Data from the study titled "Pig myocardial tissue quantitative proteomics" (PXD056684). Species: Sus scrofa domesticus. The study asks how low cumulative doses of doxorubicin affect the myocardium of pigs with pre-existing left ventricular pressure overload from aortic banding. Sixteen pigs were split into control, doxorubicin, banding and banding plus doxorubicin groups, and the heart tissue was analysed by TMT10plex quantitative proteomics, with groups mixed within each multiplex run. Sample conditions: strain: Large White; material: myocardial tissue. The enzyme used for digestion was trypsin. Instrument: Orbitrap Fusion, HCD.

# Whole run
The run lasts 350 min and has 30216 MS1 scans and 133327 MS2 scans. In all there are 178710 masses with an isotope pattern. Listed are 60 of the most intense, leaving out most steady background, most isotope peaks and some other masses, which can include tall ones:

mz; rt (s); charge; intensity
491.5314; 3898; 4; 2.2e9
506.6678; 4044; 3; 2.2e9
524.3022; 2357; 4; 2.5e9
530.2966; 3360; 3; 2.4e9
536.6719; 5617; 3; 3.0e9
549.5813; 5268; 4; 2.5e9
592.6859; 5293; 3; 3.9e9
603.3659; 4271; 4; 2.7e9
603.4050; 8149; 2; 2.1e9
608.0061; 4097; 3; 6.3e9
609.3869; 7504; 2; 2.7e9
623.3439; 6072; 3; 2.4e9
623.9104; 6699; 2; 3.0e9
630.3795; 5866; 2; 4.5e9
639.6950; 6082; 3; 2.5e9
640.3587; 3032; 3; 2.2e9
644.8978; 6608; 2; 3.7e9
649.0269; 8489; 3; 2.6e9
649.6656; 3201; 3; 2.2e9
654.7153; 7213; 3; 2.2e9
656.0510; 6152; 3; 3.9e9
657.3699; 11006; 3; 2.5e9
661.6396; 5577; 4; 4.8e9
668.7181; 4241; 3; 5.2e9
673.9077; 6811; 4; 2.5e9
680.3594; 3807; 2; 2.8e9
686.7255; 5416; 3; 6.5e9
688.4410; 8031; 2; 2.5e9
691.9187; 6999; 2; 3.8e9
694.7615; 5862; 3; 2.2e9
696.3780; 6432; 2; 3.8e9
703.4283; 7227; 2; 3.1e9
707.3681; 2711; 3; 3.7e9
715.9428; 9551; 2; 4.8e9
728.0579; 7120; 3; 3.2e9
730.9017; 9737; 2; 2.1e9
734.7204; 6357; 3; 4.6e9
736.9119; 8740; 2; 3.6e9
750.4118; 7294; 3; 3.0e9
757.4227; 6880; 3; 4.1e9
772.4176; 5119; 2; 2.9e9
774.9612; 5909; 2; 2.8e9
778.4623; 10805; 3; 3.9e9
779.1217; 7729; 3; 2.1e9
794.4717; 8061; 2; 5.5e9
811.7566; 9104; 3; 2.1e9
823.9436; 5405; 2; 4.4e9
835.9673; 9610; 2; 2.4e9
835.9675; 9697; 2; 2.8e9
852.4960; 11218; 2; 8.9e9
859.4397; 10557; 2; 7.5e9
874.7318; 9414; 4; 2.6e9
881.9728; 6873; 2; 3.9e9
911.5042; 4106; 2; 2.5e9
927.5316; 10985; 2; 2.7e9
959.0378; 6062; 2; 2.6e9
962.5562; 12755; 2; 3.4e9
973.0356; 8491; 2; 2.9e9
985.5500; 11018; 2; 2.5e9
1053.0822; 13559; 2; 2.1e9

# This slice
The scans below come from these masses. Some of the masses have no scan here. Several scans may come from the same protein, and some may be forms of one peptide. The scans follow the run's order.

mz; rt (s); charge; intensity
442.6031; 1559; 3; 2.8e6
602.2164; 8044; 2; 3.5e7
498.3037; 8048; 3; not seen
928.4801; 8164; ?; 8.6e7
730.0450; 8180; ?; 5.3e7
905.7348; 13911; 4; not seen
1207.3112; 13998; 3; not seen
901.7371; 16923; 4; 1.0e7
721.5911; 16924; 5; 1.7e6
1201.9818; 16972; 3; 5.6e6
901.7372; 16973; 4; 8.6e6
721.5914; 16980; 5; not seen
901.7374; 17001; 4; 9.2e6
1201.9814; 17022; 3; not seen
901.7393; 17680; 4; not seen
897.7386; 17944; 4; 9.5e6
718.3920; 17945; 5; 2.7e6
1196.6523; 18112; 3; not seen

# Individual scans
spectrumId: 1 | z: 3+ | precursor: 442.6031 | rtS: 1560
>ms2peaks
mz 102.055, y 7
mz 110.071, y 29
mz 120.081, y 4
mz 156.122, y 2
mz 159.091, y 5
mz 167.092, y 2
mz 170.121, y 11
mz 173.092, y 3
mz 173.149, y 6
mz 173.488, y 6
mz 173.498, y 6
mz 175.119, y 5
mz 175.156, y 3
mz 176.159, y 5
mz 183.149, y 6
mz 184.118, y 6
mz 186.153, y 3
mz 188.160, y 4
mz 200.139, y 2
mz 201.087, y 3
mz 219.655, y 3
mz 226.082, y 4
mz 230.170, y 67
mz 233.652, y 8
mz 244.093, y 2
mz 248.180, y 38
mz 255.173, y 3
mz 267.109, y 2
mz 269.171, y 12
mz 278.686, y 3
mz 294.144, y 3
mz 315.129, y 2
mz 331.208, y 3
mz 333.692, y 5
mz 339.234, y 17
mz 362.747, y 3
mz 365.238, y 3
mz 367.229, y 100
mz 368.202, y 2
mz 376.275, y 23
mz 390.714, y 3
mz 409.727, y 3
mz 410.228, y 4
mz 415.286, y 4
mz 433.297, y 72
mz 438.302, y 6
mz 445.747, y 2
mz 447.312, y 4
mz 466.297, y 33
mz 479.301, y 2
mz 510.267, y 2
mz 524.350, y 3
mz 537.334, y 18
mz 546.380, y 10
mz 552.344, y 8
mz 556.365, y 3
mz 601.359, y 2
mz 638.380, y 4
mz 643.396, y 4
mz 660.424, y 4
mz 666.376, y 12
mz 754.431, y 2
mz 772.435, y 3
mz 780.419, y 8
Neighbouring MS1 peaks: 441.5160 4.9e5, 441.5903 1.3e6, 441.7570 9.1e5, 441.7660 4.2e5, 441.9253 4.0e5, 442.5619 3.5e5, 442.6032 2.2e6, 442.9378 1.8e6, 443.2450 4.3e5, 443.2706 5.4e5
Possible sequences:
- [TMT6plex]-HVAENLGK[TMT6plex] | 99%
Fragment matches: 376.275 [y1] | 433.297 [y2] | 546.380 [y3] | 660.424 [y4] | 367.229 [b1] | 184.118 [b1^2+] | 466.297 [b2] | 233.652 [b2^2+] | 537.334 [b3] | 269.171 [b3^2+] | 666.376 [b4] | 333.692 [b4^2+] | 780.419 [b5] | 390.714 [b5^2+] | 415.286 [y2-18] | 643.396 [y4-17] | 772.435 [y5-17] | 339.234 [a1] | 438.302 [a2] | 638.380 [a4] | 173.092 [internal-AE-28] | 201.087 [internal-AE] | 226.082 [internal-EN-18] | 244.093 [internal-EN] | 315.129 [internal-AEN] | 102.055 [imm(E)] | 110.071 [imm(H)] | 230.170 [cleaved tag]

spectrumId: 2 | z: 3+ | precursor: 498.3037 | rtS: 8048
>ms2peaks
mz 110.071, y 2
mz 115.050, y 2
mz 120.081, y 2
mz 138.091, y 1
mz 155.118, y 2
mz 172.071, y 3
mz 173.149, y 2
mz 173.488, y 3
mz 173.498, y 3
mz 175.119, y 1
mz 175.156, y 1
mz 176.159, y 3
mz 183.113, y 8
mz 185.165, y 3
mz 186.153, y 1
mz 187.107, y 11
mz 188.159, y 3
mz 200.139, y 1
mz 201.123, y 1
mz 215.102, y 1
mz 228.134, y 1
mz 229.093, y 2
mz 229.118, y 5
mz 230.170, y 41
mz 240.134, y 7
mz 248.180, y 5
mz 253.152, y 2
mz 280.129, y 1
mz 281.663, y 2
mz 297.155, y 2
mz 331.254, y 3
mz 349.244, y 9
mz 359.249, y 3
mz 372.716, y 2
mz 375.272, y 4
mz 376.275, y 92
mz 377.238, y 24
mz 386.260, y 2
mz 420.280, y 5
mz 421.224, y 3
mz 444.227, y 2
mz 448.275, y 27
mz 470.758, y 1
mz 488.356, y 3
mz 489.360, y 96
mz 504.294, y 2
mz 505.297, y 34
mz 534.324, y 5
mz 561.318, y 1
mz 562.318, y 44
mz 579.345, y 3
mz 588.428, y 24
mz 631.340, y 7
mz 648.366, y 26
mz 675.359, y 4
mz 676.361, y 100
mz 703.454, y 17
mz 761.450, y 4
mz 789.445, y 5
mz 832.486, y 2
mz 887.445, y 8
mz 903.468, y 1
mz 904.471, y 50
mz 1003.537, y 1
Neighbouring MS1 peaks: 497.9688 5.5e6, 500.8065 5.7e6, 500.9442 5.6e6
Possible sequences:
- [TMT6plex]-FAGGNLDVLK[TMT6plex] via the M+1 peak | 99%
Fragment matches: 376.275 [y1] | 489.360 [y2] | 588.428 [y3] | 703.454 [y4] | 377.238 [b1] | 448.275 [b2] | 505.297 [b3] | 562.318 [b4] | 676.361 [b5] | 789.445 [b6] | 904.471 [b7] | 1003.537 [b8] | 359.249 [y1-17] | 887.445 [b7-17] | 349.244 [a1] | 420.280 [a2] | 534.324 [a4] | 648.366 [a5] | 761.450 [a6] | 115.050 [internal-GG] | 172.071 [internal-GN] | 187.107 [internal-DV-28] | 200.139 [internal-NL-28] | 201.123 [internal-LD-28] | 215.102 [internal-DV] | 228.134 [internal-NL] | 229.093 [internal-GGN] | 229.118 [internal-LD] | 120.081 [imm(F)] | 230.170 [cleaved tag]

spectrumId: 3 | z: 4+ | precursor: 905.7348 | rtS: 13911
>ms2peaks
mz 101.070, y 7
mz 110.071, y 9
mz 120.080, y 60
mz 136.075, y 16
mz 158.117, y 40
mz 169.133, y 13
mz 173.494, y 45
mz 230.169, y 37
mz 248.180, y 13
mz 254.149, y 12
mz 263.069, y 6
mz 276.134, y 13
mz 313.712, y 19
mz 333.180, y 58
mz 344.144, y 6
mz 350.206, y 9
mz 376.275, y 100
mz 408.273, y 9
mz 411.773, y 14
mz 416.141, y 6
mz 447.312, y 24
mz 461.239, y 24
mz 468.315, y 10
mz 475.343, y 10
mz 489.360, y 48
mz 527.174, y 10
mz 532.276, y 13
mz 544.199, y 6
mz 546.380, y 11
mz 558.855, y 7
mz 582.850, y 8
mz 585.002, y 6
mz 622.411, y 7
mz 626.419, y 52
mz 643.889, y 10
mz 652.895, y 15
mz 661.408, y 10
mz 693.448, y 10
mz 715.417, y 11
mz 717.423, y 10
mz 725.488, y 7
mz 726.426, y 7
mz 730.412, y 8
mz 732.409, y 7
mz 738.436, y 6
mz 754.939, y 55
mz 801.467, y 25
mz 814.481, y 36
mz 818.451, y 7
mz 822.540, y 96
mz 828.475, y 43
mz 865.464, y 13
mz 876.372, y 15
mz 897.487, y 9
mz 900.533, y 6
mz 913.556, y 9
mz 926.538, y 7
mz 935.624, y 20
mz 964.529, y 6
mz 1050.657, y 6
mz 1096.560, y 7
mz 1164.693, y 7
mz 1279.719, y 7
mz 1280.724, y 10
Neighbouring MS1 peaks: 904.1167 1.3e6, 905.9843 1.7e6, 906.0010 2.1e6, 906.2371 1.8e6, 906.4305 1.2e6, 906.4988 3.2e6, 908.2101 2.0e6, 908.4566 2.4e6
Possible sequences:
- [TMT6plex]-K[TMT6plex]LDSLTTSFGFPVGAATLM[Oxidation]DEVGM[Oxidation]DVAK[TMT6plex] | 90%
Fragment matches: 376.275 [y1] | 447.312 [y2] | 546.380 [y3] | 661.408 [y4] | 865.464 [y6] | 964.529 [y7] | 408.273 [b3^2+] | 558.855 [b6^2+] | 652.895 [b8^2+] | 726.426 [b9^2+] | 754.939 [b10^2+] | 828.475 [b11^2+] | 926.538 [b13^2+] | 801.467 [y6-64] | 900.533 [y7-64] | 643.889 [b8-18^2+] | 717.423 [b9-18^2+] | 254.149 [internal-PVG] | 344.144 [internal-DEV] | 120.080 [imm(F)] | 230.169 [cleaved tag]

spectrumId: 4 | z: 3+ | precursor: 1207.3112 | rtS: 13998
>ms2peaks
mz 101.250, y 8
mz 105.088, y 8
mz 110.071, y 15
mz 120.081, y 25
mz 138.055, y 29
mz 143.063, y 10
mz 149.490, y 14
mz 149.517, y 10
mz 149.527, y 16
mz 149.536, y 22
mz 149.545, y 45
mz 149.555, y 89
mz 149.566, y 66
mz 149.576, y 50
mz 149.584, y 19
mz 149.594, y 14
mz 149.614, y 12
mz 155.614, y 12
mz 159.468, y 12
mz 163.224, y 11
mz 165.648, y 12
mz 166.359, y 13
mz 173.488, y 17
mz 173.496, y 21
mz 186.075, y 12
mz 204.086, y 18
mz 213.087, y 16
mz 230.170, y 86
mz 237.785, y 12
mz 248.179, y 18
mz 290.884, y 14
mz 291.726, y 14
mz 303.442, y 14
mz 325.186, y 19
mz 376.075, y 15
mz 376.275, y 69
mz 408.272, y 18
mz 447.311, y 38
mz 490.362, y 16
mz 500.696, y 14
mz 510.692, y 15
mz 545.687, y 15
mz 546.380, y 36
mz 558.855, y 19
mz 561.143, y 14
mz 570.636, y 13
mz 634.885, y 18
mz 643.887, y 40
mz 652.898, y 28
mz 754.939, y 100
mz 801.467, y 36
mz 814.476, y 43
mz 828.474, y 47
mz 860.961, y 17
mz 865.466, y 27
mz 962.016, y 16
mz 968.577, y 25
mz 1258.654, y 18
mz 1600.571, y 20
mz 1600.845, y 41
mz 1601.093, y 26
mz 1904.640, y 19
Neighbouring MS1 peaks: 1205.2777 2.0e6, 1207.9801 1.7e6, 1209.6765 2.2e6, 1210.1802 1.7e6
The same neutral mass as scan 3, in a different charge state. Shared peaks include that scan's b6^2+, b8^2+, b10^2+, b11^2+, y1, y2, y3 and y6.
Possible sequences:
- [TMT6plex]-K[TMT6plex]LDSLTTSFGFPVGAATLM[Oxidation]DEVGM[Oxidation]DVAK[TMT6plex] | 90%
Fragment matches: 376.275 [y1] | 447.311 [y2] | 546.380 [y3] | 865.466 [y6] | 408.272 [b3^2+] | 558.855 [b6^2+] | 652.898 [b8^2+] | 754.939 [b10^2+] | 828.474 [b11^2+] | 801.467 [y6-64] | 643.887 [b8-18^2+] | 325.186 [internal-PVGA] | 120.081 [imm(F)] | 230.170 [cleaved tag]

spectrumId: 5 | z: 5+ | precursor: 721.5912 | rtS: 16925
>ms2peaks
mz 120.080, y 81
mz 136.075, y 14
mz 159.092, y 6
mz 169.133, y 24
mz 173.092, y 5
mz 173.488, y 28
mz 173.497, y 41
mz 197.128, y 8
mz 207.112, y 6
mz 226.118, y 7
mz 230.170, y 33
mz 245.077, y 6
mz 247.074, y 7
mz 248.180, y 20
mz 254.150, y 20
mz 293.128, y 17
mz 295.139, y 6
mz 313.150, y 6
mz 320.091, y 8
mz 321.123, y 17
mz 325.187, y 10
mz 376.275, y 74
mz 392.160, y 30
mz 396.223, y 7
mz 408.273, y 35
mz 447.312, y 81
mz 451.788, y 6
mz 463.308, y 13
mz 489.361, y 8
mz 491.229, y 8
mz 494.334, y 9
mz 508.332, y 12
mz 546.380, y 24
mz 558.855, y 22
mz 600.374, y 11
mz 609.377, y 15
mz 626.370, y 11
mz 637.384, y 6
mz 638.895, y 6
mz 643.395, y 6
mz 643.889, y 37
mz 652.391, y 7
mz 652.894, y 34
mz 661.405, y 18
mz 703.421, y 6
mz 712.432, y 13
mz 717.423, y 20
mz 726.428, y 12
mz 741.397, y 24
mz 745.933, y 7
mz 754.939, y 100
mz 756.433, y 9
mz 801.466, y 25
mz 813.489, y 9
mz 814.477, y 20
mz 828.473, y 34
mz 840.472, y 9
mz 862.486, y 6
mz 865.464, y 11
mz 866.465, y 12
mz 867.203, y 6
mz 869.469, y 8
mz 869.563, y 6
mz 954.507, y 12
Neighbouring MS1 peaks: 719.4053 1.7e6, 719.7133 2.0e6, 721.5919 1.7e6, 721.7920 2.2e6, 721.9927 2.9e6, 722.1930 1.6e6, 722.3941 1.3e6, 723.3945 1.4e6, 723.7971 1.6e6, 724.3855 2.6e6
Compared with scan 3, the neutral mass is about 15.99 Da lighter. Recurring here: scan 3's b9^2+, b10^2+, b11^2+, y1, y2, y3, y4 and y6.
Possible sequences:
- [TMT6plex]-K[TMT6plex]LDSLTTSFGFPVGAATLMDEVGM[Oxidation]DVAK[TMT6plex] | 95%
Fragment matches: 376.275 [y1] | 447.312 [y2] | 546.380 [y3] | 661.405 [y4] | 865.464 [y6] | 408.273 [b3^2+] | 451.788 [b4^2+] | 508.332 [b5^2+] | 558.855 [b6^2+] | 609.377 [b7^2+] | 652.894 [b8^2+] | 726.428 [b9^2+] | 754.939 [b10^2+] | 828.473 [b11^2+] | 643.395 [y4-18] | 801.466 [y6-64] | 600.374 [b7-18^2+] | 643.889 [b8-18^2+] | 717.423 [b9-18^2+] | 745.933 [b10-18^2+] | 169.133 [internal-PV-28] | 173.092 [internal-AT] | 197.128 [internal-PV] | 245.077 [internal-DE] | 247.074 [internal-MD] | 254.150 [internal-PVG] | 320.091 [internal-GM[Oxidation]D] | 325.187 [internal-PVGA] | 396.223 [internal-PVGAA] | 120.080 [imm(F)] | 230.170 [cleaved tag] | 866.465 [y6 iso1]

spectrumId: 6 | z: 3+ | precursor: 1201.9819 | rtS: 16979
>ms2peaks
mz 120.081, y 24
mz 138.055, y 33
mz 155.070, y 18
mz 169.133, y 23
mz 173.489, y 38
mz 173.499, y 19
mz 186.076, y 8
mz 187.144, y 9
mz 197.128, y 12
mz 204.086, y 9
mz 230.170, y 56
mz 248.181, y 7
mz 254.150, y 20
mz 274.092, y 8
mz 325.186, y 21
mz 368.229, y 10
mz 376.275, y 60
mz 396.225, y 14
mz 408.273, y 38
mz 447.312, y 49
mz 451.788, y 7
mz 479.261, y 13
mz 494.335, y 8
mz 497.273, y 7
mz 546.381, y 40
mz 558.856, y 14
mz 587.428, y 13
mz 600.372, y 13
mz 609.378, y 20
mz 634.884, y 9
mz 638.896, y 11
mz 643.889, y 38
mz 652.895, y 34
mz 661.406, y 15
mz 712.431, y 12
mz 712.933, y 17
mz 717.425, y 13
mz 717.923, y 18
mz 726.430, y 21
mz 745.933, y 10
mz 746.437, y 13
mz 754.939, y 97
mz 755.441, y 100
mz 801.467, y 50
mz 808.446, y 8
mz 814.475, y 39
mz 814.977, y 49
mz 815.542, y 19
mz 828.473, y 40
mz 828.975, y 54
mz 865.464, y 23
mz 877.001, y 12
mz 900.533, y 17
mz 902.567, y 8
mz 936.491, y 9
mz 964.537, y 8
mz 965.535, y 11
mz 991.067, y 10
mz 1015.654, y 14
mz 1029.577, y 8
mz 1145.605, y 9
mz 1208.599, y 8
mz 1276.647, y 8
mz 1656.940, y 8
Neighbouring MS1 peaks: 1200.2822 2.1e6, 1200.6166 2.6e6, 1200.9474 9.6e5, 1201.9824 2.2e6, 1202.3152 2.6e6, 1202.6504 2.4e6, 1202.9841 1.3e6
Same neutral mass as scan 5, in a different charge state. Recurring here: that scan's b9^2+, b10^2+, b11^2+, y1, y2, y3, y4 and y6.
Possible sequences:
- [TMT6plex]-K[TMT6plex]LDSLTTSFGFPVGAATLMDEVGM[Oxidation]DVAK[TMT6plex] | 99%
Fragment matches: 376.275 [y1] | 447.312 [y2] | 546.381 [y3] | 661.406 [y4] | 808.446 [y5] | 865.464 [y6] | 964.537 [y7] | 1208.599 [y9] | 587.428 [b1] | 815.542 [b3] | 408.273 [b3^2+] | 902.567 [b4] | 451.788 [b4^2+] | 1015.654 [b5] | 558.856 [b6^2+] | 609.378 [b7^2+] | 652.895 [b8^2+] | 726.430 [b9^2+] | 754.939 [b10^2+] | 828.473 [b11^2+] | 877.001 [b12^2+] | 801.467 [y6-64] | 900.533 [y7-64] | 1029.577 [y8-64] | 600.372 [b7-18^2+] | 643.889 [b8-18^2+] | 717.425 [b9-18^2+] | 745.933 [b10-18^2+] | 169.133 [internal-PV-28] | 197.128 [internal-PV] | 254.150 [internal-PVG] | 325.186 [internal-PVGA] | 396.225 [internal-PVGAA] | 497.273 [internal-PVGAAT] | 120.081 [imm(F)] | 230.170 [cleaved tag] | 717.923 [b9-18^2+ iso1] | 746.437 [b10-18^2+ iso1] | 755.441 [b10^2+ iso1] | 828.975 [b11^2+ iso1]

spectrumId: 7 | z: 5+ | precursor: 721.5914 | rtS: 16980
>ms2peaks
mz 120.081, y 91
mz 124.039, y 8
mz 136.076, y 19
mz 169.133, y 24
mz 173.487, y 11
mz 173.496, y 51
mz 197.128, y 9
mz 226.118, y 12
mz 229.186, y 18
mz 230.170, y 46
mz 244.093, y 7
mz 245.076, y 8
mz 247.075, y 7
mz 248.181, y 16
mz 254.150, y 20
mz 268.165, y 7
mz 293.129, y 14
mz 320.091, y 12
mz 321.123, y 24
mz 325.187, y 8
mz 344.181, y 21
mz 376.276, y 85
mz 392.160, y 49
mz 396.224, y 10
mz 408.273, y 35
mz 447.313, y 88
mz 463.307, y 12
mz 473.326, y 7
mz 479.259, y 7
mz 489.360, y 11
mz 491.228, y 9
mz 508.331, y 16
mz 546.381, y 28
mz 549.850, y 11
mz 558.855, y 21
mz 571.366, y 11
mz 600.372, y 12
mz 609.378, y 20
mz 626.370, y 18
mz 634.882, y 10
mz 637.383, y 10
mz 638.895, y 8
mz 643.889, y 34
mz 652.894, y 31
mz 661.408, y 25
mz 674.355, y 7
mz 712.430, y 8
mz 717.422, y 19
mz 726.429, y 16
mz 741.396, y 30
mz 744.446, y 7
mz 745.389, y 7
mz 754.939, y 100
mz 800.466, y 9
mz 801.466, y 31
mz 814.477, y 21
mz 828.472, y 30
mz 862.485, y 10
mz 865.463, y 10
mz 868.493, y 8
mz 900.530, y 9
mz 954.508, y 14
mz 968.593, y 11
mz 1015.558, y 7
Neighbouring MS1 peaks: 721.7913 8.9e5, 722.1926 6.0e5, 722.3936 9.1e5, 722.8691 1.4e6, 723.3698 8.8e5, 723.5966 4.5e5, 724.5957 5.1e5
Same precursor as scan 5. The peaks in common include that scan's b9^2+, b10^2+, b11^2+, y1, y2, y3, y4 and y6.
Possible sequences:
- [TMT6plex]-K[TMT6plex]LDSLTTSFGFPVGAATLMDEVGM[Oxidation]DVAK[TMT6plex] | 85%
- something unlisted | 15%
Fragment matches: 376.276 [y1] | 447.313 [y2] | 546.381 [y3] | 661.408 [y4] | 865.463 [y6] | 408.273 [b3^2+] | 508.331 [b5^2+] | 558.855 [b6^2+] | 609.378 [b7^2+] | 652.894 [b8^2+] | 726.429 [b9^2+] | 754.939 [b10^2+] | 828.472 [b11^2+] | 744.446 [y5-64] | 801.466 [y6-64] | 900.530 [y7-64] | 549.850 [b6-18^2+] | 600.372 [b7-18^2+] | 643.889 [b8-18^2+] | 717.422 [b9-18^2+] | 868.493 [b12-17^2+] | 169.133 [internal-PV-28] | 197.128 [internal-PV] | 245.076 [internal-DE] | 247.075 [internal-MD] | 254.150 [internal-PVG] | 320.091 [internal-GM[Oxidation]D] | 325.187 [internal-PVGA] | 396.224 [internal-PVGAA] | 120.081 [imm(F)] | 230.170 [cleaved tag]

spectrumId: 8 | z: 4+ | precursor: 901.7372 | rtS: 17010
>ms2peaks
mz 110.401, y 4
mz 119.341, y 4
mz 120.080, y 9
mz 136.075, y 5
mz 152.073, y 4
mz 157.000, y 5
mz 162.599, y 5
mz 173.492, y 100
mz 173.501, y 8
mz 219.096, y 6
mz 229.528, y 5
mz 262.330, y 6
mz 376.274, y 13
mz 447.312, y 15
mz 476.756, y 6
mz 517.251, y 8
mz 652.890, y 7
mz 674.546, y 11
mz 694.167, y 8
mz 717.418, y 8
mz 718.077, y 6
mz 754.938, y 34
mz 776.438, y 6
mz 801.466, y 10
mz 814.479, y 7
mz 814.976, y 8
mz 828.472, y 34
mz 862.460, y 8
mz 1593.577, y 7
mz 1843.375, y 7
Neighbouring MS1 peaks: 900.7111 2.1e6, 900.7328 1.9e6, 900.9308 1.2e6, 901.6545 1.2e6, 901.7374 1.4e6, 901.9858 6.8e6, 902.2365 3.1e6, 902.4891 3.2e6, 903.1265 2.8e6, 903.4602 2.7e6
Possible sequences:
- [TMT6plex]-K[TMT6plex]LDSLTTSFGFPVGAATLMDEVGM[Oxidation]DVAK[TMT6plex] | 40%
- [TMT6plex]-K[TMT6plex]LDSLTTSFGFPVGAATLM[Oxidation]DEVGMDVAK[TMT6plex] | 20%
- something unlisted | 40%
Fragment matches, assuming the first: 376.274 [y1] | 447.312 [y2] | 652.890 [b8^2+] | 754.938 [b10^2+] | 828.472 [b11^2+] | 801.466 [y6-64] | 717.418 [b9-18^2+] | 120.080 [imm(F)]

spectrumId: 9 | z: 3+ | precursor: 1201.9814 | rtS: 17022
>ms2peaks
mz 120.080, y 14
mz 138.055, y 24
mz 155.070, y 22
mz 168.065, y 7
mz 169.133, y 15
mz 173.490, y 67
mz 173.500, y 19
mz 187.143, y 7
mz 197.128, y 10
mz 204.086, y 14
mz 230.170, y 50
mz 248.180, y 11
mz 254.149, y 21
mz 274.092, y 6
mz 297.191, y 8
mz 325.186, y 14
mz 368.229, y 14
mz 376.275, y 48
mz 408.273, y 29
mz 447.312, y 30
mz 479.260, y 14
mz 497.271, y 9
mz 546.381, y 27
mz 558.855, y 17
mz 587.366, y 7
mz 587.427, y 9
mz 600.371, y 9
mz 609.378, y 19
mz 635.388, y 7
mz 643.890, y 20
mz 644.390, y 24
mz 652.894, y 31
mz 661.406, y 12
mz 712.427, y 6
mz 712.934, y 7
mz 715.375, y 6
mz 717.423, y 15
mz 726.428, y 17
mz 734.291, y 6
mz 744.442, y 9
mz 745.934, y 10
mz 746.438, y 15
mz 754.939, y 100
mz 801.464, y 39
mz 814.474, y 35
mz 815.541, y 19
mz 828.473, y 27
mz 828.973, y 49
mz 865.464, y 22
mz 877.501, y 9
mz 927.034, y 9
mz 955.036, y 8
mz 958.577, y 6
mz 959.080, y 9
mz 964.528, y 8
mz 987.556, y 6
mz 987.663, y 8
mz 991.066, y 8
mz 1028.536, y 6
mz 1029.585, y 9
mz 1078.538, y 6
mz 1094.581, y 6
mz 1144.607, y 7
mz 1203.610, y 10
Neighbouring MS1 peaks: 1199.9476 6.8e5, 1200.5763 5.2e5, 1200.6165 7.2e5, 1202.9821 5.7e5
The same precursor as scan 6. Recurring here: scan 6's b10^2+, b11^2+, y1, y2, y3, y4, y6 and y7.
Possible sequences:
- [TMT6plex]-K[TMT6plex]LDSLTTSFGFPVGAATLMDEVGM[Oxidation]DVAK[TMT6plex] | 99%
Fragment matches: 376.275 [y1] | 447.312 [y2] | 546.381 [y3] | 661.406 [y4] | 865.464 [y6] | 964.528 [y7] | 587.427 [b1] | 815.541 [b3] | 408.273 [b3^2+] | 558.855 [b6^2+] | 609.378 [b7^2+] | 652.894 [b8^2+] | 726.428 [b9^2+] | 754.939 [b10^2+] | 828.473 [b11^2+] | 955.036 [b14^2+] | 744.442 [y5-64] | 801.464 [y6-64] | 1144.607 [y9-64] | 600.371 [b7-18^2+] | 643.890 [b8-18^2+] | 717.423 [b9-18^2+] | 745.934 [b10-18^2+] | 169.133 [internal-PV-28] | 197.128 [internal-PV] | 254.149 [internal-PVG] | 325.186 [internal-PVGA] | 497.271 [internal-PVGAAT] | 120.080 [imm(F)] | 230.170 [cleaved tag] | 644.390 [b8-18^2+ iso1] | 746.438 [b10-18^2+ iso1] | 828.973 [b11^2+ iso1]

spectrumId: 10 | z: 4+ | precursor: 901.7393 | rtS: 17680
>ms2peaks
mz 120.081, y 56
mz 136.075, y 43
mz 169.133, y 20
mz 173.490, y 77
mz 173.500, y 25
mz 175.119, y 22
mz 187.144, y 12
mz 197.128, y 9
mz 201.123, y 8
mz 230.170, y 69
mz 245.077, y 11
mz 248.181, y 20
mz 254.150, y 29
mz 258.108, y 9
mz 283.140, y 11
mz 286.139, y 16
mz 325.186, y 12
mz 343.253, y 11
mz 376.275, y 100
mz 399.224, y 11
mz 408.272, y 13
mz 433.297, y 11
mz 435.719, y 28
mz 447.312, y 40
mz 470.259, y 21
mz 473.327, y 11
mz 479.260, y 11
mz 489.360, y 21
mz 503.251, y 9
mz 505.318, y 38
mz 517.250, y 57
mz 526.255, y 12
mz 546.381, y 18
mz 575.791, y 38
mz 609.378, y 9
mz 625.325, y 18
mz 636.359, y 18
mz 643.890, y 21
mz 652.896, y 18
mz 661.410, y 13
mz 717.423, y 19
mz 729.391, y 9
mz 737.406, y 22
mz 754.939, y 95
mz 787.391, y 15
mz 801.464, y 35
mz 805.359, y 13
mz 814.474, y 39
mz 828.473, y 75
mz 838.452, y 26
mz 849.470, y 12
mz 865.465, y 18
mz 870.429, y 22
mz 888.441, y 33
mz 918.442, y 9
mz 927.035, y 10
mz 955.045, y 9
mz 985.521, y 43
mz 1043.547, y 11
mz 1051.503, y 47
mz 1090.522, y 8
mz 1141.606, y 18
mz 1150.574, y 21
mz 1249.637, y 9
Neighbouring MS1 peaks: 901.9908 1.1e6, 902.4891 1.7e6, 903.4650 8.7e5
Same neutral mass as scan 6, in a different charge state, but 12 min later. A modification may sit on another residue here, which would move the fragments between the two sites. The peaks in common include that scan's b7^2+, b8^2+, b10^2+, b11^2+, y1, y2, y3 and y4.
Possible sequences:
- [TMT6plex]-K[TMT6plex]LDSLTTSFGFPVGAATLM[Oxidation]DEVGMDVAK[TMT6plex] | 55%
- [TMT6plex]-K[TMT6plex]LDSLTTSFGFPVGAATLMDEVGM[Oxidation]DVAK[TMT6plex] | 35%
Fragment matches, assuming the first: 376.275 [y1] | 447.312 [y2] | 546.381 [y3] | 661.410 [y4] | 849.470 [y6] | 1150.574 [y20^2+] | 408.272 [b3^2+] | 609.378 [b7^2+] | 652.896 [b8^2+] | 754.939 [b10^2+] | 828.473 [b11^2+] | 955.045 [b14^2+] | 643.890 [b8-18^2+] | 717.423 [b9-18^2+] | 254.150 [internal-PVG] | 286.139 [internal-EVG] | 325.186 [internal-PVGA] | 120.081 [imm(F)] | 230.170 [cleaved tag]

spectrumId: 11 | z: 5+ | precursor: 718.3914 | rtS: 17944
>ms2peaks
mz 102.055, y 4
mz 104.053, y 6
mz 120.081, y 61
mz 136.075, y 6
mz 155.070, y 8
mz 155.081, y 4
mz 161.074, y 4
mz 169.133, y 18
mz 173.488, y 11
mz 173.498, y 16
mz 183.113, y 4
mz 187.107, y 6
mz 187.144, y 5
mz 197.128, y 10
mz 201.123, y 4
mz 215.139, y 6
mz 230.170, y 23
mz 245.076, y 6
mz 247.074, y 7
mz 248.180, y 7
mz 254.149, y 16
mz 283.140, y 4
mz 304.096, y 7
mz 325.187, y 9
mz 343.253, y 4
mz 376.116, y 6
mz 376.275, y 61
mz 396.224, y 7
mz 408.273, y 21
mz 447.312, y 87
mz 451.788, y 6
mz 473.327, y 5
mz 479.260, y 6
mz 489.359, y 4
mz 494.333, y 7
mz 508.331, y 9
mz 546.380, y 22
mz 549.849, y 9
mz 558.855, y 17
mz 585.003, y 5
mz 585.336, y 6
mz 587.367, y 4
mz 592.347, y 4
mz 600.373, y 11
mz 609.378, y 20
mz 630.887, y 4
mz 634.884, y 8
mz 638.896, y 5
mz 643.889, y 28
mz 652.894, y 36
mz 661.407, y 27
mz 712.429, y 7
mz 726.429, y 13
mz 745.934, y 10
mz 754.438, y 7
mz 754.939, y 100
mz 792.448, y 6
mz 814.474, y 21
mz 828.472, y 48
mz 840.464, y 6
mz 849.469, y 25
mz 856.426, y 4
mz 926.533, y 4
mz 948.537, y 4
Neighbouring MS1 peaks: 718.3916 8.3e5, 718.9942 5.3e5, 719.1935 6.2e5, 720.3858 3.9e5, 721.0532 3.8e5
Compared with scan 5, this peptide measures about 16.00 Da lighter. Shared peaks include scan 5's b8^2+, b9^2+, b10^2+, b11^2+, y1, y2, y3 and y4. Shifted by that mass: scan 5's y6 to 849.469.
Possible sequences:
- [TMT6plex]-K[TMT6plex]LDSLTTSFGFPVGAATLMDEVGMDVAK[TMT6plex] | 98%
Fragment matches: 376.275 [y1] | 447.312 [y2] | 546.380 [y3] | 661.407 [y4] | 792.448 [y5] | 849.469 [y6] | 948.537 [y7] | 408.273 [b3^2+] | 451.788 [b4^2+] | 508.331 [b5^2+] | 558.855 [b6^2+] | 609.378 [b7^2+] | 652.894 [b8^2+] | 726.429 [b9^2+] | 754.939 [b10^2+] | 828.472 [b11^2+] | 926.533 [b13^2+] | 549.849 [b6-18^2+] | 600.373 [b7-18^2+] | 643.889 [b8-18^2+] | 745.934 [b10-18^2+] | 169.133 [internal-PV-28] | 183.113 [internal-SL-18] | 187.144 [internal-LT-28] | 197.128 [internal-PV] | 201.123 [internal-SL] | 215.139 [internal-LT] | 245.076 [internal-DE] | 247.074 [internal-MD] | 254.149 [internal-PVG] | 304.096 [internal-GMD] | 325.187 [internal-PVGA] | 376.116 [internal-MDE] | 396.224 [internal-PVGAA] | 102.055 [imm(E)] | 104.053 [imm(M)] | 120.081 [imm(F)] | 230.170 [cleaved tag]

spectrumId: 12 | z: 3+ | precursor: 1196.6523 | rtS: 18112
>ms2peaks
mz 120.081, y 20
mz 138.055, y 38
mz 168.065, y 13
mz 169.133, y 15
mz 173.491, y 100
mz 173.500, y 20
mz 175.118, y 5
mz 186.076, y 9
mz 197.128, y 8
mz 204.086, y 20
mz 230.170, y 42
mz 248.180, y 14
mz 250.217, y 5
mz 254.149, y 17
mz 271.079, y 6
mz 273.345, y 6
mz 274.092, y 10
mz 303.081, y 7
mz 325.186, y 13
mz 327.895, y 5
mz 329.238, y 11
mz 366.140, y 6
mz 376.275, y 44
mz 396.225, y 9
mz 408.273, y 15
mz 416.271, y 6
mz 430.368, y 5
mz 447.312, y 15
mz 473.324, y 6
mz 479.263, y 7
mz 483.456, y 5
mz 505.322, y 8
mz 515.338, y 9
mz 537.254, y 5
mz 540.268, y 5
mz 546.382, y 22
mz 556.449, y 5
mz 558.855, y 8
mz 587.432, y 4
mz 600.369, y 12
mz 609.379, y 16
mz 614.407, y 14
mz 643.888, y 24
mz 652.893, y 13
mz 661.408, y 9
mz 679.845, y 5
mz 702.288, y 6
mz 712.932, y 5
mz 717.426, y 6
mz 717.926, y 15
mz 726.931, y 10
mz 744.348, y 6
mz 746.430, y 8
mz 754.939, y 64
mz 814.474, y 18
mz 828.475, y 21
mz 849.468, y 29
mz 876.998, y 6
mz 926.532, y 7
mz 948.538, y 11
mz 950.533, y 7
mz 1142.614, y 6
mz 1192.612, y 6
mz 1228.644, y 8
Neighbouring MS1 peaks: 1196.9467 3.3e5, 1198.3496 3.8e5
Same neutral mass as scan 11, in a different charge state, but 3 min later. The peaks in common include scan 11's b11^2+, b13^2+, y1, y2, y3, y4, y6 and y7.
Possible sequences:
- [TMT6plex]-K[TMT6plex]LDSLTTSFGFPVGAATLMDEVGMDVAK[TMT6plex] | 99%
Fragment matches: 376.275 [y1] | 447.312 [y2] | 546.382 [y3] | 661.408 [y4] | 849.468 [y6] | 948.538 [y7] | 1192.612 [y9] | 587.432 [b1] | 408.273 [b3^2+] | 558.855 [b6^2+] | 609.379 [b7^2+] | 652.893 [b8^2+] | 754.939 [b10^2+] | 828.475 [b11^2+] | 876.998 [b12^2+] | 926.532 [b13^2+] | 600.369 [b7-18^2+] | 643.888 [b8-18^2+] | 717.426 [b9-18^2+] | 746.430 [b10-17^2+] | 169.133 [internal-PV-28] | 197.128 [internal-PV] | 254.149 [internal-PVG] | 325.186 [internal-PVGA] | 396.225 [internal-PVGAA] | 120.081 [imm(F)] | 230.170 [cleaved tag]

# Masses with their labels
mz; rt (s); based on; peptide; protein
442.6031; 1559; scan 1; [TMT6plex]-HVAENLGK[TMT6plex]; HADHA
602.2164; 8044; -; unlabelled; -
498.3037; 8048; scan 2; [TMT6plex]-FAGGNLDVLK[TMT6plex] via the M+1 peak; HADHA
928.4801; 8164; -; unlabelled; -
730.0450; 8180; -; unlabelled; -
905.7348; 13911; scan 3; [TMT6plex]-K[TMT6plex]LDSLTTSFGFPVGAATLM[Oxidation]DEVGM[Oxidation]DVAK[TMT6plex]; HADHA
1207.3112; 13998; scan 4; [TMT6plex]-K[TMT6plex]LDSLTTSFGFPVGAATLM[Oxidation]DEVGM[Oxidation]DVAK[TMT6plex]; HADHA
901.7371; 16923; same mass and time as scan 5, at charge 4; [TMT6plex]-K[TMT6plex]LDSLTTSFGFPVGAATLMDEVGM[Oxidation]DVAK[TMT6plex]; HADHA
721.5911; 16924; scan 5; [TMT6plex]-K[TMT6plex]LDSLTTSFGFPVGAATLMDEVGM[Oxidation]DVAK[TMT6plex]; HADHA
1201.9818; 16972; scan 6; [TMT6plex]-K[TMT6plex]LDSLTTSFGFPVGAATLMDEVGM[Oxidation]DVAK[TMT6plex]; HADHA
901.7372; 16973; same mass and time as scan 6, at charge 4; [TMT6plex]-K[TMT6plex]LDSLTTSFGFPVGAATLMDEVGM[Oxidation]DVAK[TMT6plex]; HADHA
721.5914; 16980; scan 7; [TMT6plex]-K[TMT6plex]LDSLTTSFGFPVGAATLMDEVGM[Oxidation]DVAK[TMT6plex]; HADHA
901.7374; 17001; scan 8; [TMT6plex]-K[TMT6plex]LDSLTTSFGFPVGAATLMDEVGM[Oxidation]DVAK[TMT6plex] (only a guess); HADHA, if the peptide is right
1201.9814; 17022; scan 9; [TMT6plex]-K[TMT6plex]LDSLTTSFGFPVGAATLMDEVGM[Oxidation]DVAK[TMT6plex]; HADHA
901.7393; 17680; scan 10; [TMT6plex]-K[TMT6plex]LDSLTTSFGFPVGAATLM[Oxidation]DEVGMDVAK[TMT6plex] (site uncertain); HADHA
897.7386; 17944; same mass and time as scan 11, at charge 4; [TMT6plex]-K[TMT6plex]LDSLTTSFGFPVGAATLMDEVGMDVAK[TMT6plex]; HADHA
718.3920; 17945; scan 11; [TMT6plex]-K[TMT6plex]LDSLTTSFGFPVGAATLMDEVGMDVAK[TMT6plex]; HADHA
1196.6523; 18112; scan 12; [TMT6plex]-K[TMT6plex]LDSLTTSFGFPVGAATLMDEVGMDVAK[TMT6plex]; HADHA

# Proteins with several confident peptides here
- Scans 1, 2, 3, 4, 5, 6, 7, 9, 10, 11 and 12: 3 peptides of Trifunctional enzyme subunit alpha, mitochondrial (HADHA, Q29554). These scans cover residues 570-605 and 611-620 of its 763 residues. Scan 8 may belong here too.